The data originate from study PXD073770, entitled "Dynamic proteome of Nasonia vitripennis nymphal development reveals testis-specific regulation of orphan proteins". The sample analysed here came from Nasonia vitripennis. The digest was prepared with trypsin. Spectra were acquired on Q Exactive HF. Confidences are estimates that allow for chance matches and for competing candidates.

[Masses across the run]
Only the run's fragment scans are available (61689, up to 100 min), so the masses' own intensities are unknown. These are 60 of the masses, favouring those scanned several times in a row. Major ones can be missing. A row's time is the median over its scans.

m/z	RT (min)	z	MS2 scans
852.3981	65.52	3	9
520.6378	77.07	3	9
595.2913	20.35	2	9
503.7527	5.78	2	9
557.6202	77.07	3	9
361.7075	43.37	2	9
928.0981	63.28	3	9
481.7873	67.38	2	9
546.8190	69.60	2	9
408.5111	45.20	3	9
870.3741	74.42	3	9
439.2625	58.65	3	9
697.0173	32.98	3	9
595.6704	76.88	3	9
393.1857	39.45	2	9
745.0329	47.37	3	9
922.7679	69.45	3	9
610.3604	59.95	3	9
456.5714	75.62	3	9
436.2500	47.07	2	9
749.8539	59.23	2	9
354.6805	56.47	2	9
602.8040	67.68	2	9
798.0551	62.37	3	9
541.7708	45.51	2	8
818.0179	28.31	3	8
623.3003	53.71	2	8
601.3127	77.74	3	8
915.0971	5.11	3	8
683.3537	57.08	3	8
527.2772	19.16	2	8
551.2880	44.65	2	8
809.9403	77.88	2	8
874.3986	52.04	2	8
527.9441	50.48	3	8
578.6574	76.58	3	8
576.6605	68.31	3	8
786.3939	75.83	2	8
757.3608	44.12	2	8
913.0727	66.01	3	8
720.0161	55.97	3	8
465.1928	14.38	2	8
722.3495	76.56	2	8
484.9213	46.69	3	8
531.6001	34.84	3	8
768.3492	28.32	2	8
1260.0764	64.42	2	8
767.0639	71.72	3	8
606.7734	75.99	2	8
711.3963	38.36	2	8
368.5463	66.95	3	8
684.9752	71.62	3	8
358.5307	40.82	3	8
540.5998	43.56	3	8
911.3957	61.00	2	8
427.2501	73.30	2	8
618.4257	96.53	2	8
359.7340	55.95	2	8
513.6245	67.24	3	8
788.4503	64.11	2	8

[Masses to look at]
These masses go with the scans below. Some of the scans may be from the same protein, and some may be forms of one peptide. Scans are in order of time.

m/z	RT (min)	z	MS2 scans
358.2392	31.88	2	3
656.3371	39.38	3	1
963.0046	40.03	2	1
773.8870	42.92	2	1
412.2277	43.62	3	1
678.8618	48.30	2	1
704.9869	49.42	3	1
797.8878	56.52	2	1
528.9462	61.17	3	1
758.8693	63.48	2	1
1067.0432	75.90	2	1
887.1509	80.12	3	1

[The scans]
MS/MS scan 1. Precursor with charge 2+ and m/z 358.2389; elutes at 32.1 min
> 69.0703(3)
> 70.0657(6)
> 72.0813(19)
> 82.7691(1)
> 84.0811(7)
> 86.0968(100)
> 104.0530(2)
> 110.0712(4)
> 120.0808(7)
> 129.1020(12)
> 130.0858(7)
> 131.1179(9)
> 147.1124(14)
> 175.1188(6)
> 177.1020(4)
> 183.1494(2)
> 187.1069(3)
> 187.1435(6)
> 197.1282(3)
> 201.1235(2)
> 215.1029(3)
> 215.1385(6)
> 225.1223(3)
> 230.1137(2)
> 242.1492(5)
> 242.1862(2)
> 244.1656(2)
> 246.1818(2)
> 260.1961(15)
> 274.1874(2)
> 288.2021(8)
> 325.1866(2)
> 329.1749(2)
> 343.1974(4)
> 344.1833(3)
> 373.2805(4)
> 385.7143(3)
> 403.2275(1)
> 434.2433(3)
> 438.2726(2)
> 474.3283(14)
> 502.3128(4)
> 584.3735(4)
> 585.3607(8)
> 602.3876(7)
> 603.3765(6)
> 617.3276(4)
Best hit: TLAGILK (confidence 0.50) or another sequence or form (confidence 0.50)
Fragment assignments: y1 147.1124, y2 260.1961, y3 373.2805, b2 215.1385, b4 343.1974, y1-H2O 129.1020, y1-NH3 130.0858, y2-H2O 242.1862, b2-H2O 197.1282, b4-H2O 325.1866, b5-H2O 438.2726, a2 187.1435, internal-LAG 242.1492, imm(K-NH3) 84.0811, imm(L/I) 86.0968

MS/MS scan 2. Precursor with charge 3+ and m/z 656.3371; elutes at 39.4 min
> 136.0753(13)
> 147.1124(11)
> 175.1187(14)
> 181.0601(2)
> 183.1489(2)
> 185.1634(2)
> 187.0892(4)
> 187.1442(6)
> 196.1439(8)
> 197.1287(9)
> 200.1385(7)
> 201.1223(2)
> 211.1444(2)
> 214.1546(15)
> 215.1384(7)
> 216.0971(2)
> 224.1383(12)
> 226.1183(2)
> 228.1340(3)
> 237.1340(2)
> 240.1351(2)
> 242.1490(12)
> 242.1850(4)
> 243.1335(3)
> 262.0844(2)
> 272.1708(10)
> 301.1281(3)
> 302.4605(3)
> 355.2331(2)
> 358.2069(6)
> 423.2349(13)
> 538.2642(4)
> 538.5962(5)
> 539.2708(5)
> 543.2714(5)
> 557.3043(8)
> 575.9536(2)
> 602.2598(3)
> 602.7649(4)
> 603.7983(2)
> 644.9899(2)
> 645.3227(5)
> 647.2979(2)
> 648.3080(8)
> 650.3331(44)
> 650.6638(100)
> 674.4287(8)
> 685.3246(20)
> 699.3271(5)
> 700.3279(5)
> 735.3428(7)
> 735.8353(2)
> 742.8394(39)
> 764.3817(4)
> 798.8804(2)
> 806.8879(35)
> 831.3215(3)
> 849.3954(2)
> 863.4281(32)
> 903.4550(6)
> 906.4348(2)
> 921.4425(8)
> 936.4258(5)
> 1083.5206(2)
Best hit: QLIKDYERPSQADFTR (confidence 0.99)
Fragment assignments: y1 175.1187, y3 423.2349, y4 538.2642, y8 921.4425, y9++ 539.2708, y10++ 603.7983, y11++ 685.3246, y12++ 742.8394, y13++ 806.8879, y14++ 863.4281, y14+++ 575.9536, b2 242.1490, b3 355.2331, b2-H2O 224.1383, b13-NH3++ 764.3817, a2 214.1546, precursor-H2O+++ 650.3331, precursor-NH3+++ 650.6638, internal-SQ 216.0971, internal-IK 242.1850, imm(Y) 136.0753

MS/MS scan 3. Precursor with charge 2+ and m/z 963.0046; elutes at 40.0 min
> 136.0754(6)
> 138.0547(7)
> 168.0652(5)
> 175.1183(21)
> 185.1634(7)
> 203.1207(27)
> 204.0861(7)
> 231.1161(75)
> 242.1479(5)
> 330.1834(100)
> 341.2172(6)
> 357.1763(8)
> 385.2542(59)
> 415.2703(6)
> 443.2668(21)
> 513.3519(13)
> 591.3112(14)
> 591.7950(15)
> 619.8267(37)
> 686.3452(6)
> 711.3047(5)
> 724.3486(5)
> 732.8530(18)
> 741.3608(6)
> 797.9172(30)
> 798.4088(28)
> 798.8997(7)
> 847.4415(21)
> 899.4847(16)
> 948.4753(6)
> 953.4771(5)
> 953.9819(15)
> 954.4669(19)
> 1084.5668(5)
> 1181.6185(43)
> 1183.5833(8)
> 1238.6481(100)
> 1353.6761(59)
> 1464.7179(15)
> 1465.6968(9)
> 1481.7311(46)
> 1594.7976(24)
Best hit: not identified

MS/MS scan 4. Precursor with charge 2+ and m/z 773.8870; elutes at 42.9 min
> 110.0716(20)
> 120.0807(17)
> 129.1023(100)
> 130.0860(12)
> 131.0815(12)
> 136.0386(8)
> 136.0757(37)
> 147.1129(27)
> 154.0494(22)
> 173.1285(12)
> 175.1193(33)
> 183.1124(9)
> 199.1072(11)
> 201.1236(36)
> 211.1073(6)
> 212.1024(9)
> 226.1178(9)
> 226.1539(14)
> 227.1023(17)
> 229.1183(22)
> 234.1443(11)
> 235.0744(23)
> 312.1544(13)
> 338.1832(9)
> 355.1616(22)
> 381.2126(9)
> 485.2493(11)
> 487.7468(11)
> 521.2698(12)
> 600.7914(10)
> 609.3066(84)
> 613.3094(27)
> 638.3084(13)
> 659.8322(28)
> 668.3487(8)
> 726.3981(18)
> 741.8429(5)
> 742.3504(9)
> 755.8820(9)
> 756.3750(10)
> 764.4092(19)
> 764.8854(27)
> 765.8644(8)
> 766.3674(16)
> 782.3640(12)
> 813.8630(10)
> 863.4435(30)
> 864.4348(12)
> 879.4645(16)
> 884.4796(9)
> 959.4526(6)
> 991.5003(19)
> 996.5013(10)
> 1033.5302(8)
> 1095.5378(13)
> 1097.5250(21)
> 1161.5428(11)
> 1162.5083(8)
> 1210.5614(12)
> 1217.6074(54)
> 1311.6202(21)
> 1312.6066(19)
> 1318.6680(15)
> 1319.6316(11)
Best hit: EVTPEQHIQFYR (confidence 0.99)
Fragment assignments: y1 175.1193, y2 338.1832, y3 485.2493, y4 613.3094, y5 726.3981, y6 863.4435, y7 991.5003, y9 1217.6074, y9++ 609.3066, y10 1318.6680, y10++ 659.8322, b2 229.1183, y7-NH3++ 487.7468, y9-NH3++ 600.7914, b2-H2O 211.1073, b3-H2O 312.1544, a2 201.1236, precursor-H2O++ 764.8854, internal-TP 199.1072, internal-PE 227.1023, internal-PEQ 355.1616, imm(H) 110.0716, imm(F) 120.0807, imm(Y) 136.0757

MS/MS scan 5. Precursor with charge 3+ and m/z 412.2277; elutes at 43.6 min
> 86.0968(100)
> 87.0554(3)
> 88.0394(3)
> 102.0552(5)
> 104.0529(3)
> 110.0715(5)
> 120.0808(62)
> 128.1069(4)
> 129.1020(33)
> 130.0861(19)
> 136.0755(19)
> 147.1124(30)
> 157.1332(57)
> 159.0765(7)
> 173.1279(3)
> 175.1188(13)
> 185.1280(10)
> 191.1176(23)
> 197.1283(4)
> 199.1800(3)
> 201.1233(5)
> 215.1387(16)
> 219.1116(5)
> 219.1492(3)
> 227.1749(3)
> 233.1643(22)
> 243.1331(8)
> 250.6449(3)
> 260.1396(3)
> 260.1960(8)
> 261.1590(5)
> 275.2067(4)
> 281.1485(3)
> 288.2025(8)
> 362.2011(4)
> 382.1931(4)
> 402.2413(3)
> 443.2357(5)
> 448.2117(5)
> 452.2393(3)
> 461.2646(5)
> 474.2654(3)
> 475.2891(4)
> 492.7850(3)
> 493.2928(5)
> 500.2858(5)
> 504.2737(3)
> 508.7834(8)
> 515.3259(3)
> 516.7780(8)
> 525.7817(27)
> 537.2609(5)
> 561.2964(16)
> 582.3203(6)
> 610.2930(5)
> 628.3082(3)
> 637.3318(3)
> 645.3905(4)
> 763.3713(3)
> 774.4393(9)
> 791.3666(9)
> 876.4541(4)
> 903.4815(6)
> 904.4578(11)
Best hit: AFLEELQEKK (confidence 0.99)
Fragment assignments: y1 147.1124, y2 275.2067, y5 645.3905, y6 774.4393, y7 903.4815, y7++ 452.2393, y8++ 508.7834, y9++ 582.3203, b2 219.1116, y1-H2O 129.1020, y1-NH3 130.0861, b4-H2O 443.2357, a2 191.1176, internal-LE-CO 215.1387, internal-FL-CO 233.1643, internal-LE 243.1331, internal-FL 261.1590, imm(L/I) 86.0968, imm(E) 102.0552, imm(F) 120.0808

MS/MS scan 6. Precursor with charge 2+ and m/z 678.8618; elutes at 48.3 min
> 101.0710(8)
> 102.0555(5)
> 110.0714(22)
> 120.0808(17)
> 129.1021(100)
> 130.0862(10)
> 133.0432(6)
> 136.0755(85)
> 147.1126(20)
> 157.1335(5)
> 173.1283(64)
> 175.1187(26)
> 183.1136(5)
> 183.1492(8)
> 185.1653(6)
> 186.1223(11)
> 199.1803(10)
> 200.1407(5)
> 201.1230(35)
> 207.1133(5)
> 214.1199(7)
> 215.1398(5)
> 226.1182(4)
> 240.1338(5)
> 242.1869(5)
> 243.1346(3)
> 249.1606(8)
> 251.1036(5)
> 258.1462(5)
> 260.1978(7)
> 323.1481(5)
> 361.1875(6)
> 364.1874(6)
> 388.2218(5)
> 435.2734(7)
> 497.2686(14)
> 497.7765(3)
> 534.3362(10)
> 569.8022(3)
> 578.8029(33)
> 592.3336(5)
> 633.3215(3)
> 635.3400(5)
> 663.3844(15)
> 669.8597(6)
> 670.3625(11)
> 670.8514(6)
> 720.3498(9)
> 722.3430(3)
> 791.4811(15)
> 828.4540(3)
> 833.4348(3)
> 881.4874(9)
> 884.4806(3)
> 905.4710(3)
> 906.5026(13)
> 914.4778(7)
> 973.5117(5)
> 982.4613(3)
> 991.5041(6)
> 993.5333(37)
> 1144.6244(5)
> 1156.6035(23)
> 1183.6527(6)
Best hit: SLYSDKEVFIR (confidence 0.99)
Fragment assignments: y1 175.1187, y3 435.2734, y4 534.3362, y5 663.3844, y6 791.4811, y7 906.5026, y8 993.5333, y8++ 497.2686, y9 1156.6035, y9++ 578.8029, y10++ 635.3400, b2 201.1230, b3 364.1874, y9-H2O++ 569.8022, b2-H2O 183.1136, a2 173.1283, precursor-H2O++ 669.8597, internal-KE-H2O 240.1338, internal-YS 251.1036, internal-KE 258.1462, imm(E) 102.0555, imm(F) 120.0808, imm(Y) 136.0755

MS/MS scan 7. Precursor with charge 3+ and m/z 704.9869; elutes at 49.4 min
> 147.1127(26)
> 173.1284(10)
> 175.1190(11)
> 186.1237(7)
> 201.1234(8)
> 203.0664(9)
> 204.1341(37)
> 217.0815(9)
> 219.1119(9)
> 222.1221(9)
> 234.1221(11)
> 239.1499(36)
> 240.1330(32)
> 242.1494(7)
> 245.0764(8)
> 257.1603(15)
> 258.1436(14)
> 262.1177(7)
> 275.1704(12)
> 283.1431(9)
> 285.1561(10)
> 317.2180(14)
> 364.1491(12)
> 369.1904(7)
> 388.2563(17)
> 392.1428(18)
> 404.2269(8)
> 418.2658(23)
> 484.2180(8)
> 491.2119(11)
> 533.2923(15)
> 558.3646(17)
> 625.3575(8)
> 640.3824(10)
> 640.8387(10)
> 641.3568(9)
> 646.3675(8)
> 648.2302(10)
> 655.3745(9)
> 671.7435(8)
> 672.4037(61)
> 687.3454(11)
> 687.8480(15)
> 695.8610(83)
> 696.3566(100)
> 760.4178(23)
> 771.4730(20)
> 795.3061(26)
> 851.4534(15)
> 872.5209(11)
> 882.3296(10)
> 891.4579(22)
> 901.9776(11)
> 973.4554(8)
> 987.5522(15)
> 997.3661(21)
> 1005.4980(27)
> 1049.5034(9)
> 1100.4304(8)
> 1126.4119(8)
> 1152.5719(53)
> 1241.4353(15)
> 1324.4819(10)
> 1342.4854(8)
Best hit: SDC(cam)REFSDEDTVNGIIQK (confidence 0.99)
Fragment assignments: y1 147.1127, y2 275.1704, y3 388.2563, y5 558.3646, y6 672.4037, y7 771.4730, y8 872.5209, y9 987.5522, b2 203.0664, b6 795.3061, b8 997.3661, b9 1126.4119, b10 1241.4353, b11 1342.4854, b11++ 671.7435, y2-NH3 258.1436, y6-NH3 655.3745, b11-H2O 1324.4819, internal-NGI 285.1561, internal-EFS 364.1491
Probable second peptide in the scan: QKFNMNLDTLGK, charge 2, m/z 704.87; its peaks: y2 204.1341, b2 257.1603, y3 317.2180, b3 404.2269, y4 418.2658, y5 533.2923, y7 760.4178, y8 891.4579, y9 1005.4980, y10 1152.5719

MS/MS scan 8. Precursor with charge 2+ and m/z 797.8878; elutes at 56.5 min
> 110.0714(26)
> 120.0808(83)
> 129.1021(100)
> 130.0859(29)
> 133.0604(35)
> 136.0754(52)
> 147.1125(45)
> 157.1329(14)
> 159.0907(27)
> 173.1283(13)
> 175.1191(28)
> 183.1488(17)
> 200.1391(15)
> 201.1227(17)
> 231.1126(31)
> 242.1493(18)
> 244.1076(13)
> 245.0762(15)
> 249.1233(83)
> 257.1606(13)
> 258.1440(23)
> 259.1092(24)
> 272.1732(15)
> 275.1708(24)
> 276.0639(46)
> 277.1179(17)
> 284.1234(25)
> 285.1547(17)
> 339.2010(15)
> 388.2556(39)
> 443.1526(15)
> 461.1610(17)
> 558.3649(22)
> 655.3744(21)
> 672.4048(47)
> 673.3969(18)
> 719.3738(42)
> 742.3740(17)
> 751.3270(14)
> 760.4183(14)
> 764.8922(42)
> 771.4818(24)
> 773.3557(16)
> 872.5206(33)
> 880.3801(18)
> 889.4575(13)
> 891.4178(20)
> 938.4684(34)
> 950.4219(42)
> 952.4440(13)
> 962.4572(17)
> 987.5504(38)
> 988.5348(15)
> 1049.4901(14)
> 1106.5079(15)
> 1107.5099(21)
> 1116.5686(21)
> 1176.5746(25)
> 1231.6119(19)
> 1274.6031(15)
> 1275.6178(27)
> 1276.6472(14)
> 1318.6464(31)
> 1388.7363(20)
Against scan 7, the neutral mass is about 518.18 Da lighter. Recurring here: scan 7's y1, y2, y3, y5, y6, y7, y8 and y9.
Best hit: EFSDEDTVNGIIQK (confidence 0.90)
Fragment assignments: y1 147.1125, y2 275.1708, y3 388.2556, y5 558.3649, y6 672.4048, y7 771.4818, y8 872.5206, y9 987.5504, y11 1231.6119, y12 1318.6464, b2 277.1179, y1-H2O 129.1021, y1-NH3 130.0859, y2-H2O 257.1606, y2-NH3 258.1440, y6-NH3 655.3744, b2-H2O 259.1092, b4-H2O 461.1610, a2 249.1233, internal-NGI 285.1547, imm(F) 120.0808
Probable second peptide in the scan: GWDQGVAQMC(cam)VGER, charge 2, m/z 796.85; its peaks: y1 175.1191, b2 244.1076, y6 751.3270, y8 950.4219, y9 1049.4901, y10 1106.5079

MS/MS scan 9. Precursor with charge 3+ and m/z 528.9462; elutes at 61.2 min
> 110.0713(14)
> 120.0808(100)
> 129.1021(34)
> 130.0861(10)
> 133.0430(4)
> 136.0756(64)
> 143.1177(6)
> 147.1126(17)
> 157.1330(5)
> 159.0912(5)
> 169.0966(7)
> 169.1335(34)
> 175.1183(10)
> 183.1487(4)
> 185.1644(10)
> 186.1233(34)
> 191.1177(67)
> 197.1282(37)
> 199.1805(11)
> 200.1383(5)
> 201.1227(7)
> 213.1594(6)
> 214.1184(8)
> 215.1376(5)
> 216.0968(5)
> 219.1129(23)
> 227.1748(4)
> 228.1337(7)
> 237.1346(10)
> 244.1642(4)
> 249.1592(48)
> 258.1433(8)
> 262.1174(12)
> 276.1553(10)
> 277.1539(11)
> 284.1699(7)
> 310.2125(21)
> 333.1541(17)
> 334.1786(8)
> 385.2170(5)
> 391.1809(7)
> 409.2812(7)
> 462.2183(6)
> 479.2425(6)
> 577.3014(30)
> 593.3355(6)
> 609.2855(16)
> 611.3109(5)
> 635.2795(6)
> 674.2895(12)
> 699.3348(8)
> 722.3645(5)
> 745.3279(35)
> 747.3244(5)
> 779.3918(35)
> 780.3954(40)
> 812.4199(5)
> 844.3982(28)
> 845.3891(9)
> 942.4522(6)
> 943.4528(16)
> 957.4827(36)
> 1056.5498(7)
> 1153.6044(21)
Best hit: AFNVPVLVAC(cam)ETHK (confidence 0.99)
Fragment assignments: y1 147.1126, y2 284.1699, y3 385.2170, y5 674.2895, y6 745.3279, y7 844.3982, y8 957.4827, y8++ 479.2425, y9 1056.5498, y10 1153.6044, y10++ 577.3014, b2 219.1129, b3 333.1541, y1-H2O 129.1021, y1-NH3 130.0861, b6-NH3 611.3109, a2 191.1177, internal-VP-CO 169.1335, internal-VL-CO 185.1644, internal-NV-CO 186.1233, internal-VP 197.1282, internal-VL 213.1594, internal-NV 214.1184, internal-FN 262.1174, internal-PVL 310.2125, internal-VPVL 409.2812, imm(H) 110.0713, imm(F) 120.0808, imm(C(cam)) 133.0430
Probable second peptide in the scan: LYGIFADEK, charge 2, m/z 528.27; its peaks: y2 276.1553, b2 277.1539, y3 391.1809, y4 462.2183, y5 609.2855, y7 779.3918, b7 780.3954, y8 942.4522

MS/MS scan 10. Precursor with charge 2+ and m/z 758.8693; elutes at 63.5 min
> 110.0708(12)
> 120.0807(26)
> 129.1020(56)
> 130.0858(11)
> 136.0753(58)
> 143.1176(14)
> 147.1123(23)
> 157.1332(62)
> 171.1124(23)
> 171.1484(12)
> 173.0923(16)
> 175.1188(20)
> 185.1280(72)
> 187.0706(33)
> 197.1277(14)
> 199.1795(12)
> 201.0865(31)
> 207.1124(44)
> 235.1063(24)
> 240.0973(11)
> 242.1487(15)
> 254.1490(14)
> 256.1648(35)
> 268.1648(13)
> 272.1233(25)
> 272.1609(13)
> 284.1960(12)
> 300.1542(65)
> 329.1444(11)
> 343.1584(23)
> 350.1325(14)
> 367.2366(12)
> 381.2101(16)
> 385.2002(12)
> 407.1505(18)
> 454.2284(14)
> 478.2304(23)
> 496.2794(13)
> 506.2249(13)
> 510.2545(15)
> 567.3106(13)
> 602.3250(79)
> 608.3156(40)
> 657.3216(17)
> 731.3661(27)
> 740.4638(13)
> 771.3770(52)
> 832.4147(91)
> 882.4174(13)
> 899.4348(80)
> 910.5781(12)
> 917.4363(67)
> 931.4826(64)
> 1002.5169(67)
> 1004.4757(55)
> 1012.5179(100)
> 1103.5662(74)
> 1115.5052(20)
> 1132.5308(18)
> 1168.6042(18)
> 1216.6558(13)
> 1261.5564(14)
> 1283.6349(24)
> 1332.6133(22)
Best hit: ALAEQSPYFESFK (confidence 0.99)
Fragment assignments: y1 147.1123, y3 381.2101, y4 510.2545, y5 657.3216, y7 917.4363, y8 1004.4757, y9 1132.5308, y11 1332.6133, b2 185.1280, b3 256.1648, y1-H2O 129.1020, y1-NH3 130.0858, y7-H2O 899.4348, y9-NH3 1115.5052, a2 157.1332, internal-AEQ 329.1444, imm(F) 120.0807, imm(Y) 136.0753
Probable second peptide in the scan: EGLLTAVTEPATTGR, charge 2, m/z 758.41; its peaks: y1 175.1188, b2 187.0706, b3 300.1542, y6 602.3250, y7 731.3661, y8 832.4147, y9 931.4826, y10 1002.5169, y11 1103.5662, y12 1216.6558

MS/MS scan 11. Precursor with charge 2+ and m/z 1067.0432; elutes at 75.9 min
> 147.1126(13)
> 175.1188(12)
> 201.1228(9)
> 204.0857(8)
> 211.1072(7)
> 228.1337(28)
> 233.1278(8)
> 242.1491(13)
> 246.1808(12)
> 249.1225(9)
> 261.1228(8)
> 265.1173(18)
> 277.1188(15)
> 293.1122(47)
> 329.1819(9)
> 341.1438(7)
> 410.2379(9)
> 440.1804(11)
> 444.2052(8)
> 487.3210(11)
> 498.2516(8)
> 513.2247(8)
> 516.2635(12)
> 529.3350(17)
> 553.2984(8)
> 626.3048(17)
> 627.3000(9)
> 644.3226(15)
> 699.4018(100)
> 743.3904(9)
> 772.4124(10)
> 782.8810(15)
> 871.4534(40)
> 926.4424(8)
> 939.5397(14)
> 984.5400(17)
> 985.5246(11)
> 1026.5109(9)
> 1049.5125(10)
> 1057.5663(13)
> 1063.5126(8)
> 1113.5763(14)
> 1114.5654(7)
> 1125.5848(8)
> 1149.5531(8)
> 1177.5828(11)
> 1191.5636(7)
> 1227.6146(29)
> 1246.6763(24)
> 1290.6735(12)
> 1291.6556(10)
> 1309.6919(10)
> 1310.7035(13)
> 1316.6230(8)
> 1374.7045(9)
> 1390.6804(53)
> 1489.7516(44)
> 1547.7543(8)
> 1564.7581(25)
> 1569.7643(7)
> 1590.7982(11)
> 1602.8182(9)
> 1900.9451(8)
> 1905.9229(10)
Best hit: VQTDSIVYNEIGDPDQLVK (confidence 0.99)
Fragment assignments: y1 147.1126, y2 246.1808, y4 487.3210, y6 699.4018, y8 871.4534, y9 984.5400, y10 1113.5763, y11 1227.6146, y12 1390.6804, y13 1489.7516, y14 1602.8182, y17 1905.9229, b2 228.1337, b3 329.1819, b4 444.2052, b6 644.3226, b7 743.3904, b10 1149.5531, b2-NH3 211.1072, b5-H2O 513.2247, b6-H2O 626.3048, b6-NH3 627.3000, internal-SI 201.1228, internal-QL 242.1491, internal-PDQ 341.1438, internal-PDQLV 553.2984

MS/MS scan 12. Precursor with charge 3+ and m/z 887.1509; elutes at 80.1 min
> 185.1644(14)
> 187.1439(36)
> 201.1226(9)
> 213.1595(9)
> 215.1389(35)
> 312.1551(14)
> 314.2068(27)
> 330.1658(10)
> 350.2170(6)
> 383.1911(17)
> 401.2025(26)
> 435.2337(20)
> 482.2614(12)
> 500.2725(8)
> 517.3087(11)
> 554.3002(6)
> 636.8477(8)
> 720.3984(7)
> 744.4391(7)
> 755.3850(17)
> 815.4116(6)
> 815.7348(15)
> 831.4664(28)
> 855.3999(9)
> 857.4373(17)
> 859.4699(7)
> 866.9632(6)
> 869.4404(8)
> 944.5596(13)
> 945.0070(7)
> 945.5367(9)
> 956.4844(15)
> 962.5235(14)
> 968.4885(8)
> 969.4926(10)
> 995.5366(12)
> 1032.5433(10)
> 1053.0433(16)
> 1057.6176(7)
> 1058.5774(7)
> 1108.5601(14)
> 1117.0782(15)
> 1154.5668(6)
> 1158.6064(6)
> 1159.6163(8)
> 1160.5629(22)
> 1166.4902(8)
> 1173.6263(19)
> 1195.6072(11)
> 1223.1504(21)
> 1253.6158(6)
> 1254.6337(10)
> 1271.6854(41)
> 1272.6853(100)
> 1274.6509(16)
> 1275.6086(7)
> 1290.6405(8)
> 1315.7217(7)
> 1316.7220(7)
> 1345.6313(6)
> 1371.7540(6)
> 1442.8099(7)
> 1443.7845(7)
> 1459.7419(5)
Best hit: TIVIQDTGVGMTKEELISNLGTIAR (confidence 0.99)
Fragment assignments: y5 517.3087, y7 744.4391, y8 831.4664, y9 944.5596, y12 1315.7217, y16++ 866.9632, y18++ 945.0070, y19++ 995.5366, y20++ 1053.0433, y21++ 1117.0782, y22++ 1173.6263, y23++ 1223.1504, b2 215.1389, b3 314.2068, y21-NH3++ 1108.5601, a2 187.1439, internal-KEEL 500.2725, y12 iso1 1316.7220
Probable second peptide in the scan: VIHDNFEIVEGLMTTVHATTATQK, charge 3, m/z 885.78; its peaks: b2 213.1595, b3 350.2170, b7 855.3999, b8 968.4885, y11 1158.6064, b11 1253.6158

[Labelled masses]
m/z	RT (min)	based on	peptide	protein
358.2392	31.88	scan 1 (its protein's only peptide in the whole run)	TLAGILK (only a guess)	THAP-type domain-containing protein (A0A7M7LNS9), if the peptide is right (rests on one peptide)
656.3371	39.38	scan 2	QLIKDYERPSQADFTR	Translation initiation factor eIF2B subunit delta (A0A7M7H7M7)
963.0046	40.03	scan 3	unlabelled	-
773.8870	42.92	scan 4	EVTPEQHIQFYR	Heat shock protein 75 kDa, mitochondrial (A0A7M7Q761)
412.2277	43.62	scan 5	AFLEELQEKK	Heat shock protein 75 kDa, mitochondrial (A0A7M7Q761)
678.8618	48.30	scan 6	SLYSDKEVFIR	Heat shock protein 75 kDa, mitochondrial (A0A7M7Q761)
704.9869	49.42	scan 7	SDC(cam)REFSDEDTVNGIIQK	Heat shock protein 75 kDa, mitochondrial (A0A7M7Q761)
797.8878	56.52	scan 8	EFSDEDTVNGIIQK	Heat shock protein 75 kDa, mitochondrial (A0A7M7Q761)
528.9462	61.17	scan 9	AFNVPVLVAC(cam)ETHK	Translation initiation factor eIF2B subunit delta (A0A7M7H7M7)
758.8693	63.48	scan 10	ALAEQSPYFESFK	Heat shock protein 75 kDa, mitochondrial (A0A7M7Q761)
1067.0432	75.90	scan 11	VQTDSIVYNEIGDPDQLVK	Translation initiation factor eIF2B subunit delta (A0A7M7H7M7)
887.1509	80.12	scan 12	TIVIQDTGVGMTKEELISNLGTIAR	Heat shock protein 75 kDa, mitochondrial (A0A7M7Q761)

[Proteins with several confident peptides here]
- Scans 2, 9 and 11: 3 peptides of Translation initiation factor eIF2B subunit delta (A0A7M7H7M7). These scans cover residues 384-399, 578-591 and 596-614 of its 675 residues.
- Scans 4, 5, 6, 7, 8, 10 and 12: 7 peptides of Heat shock protein 75 kDa, mitochondrial (A0A7M7Q761). These scans cover residues 102-112, 156-180, 185-194, 264-281, 310-321 and 511-523 of its 714 residues.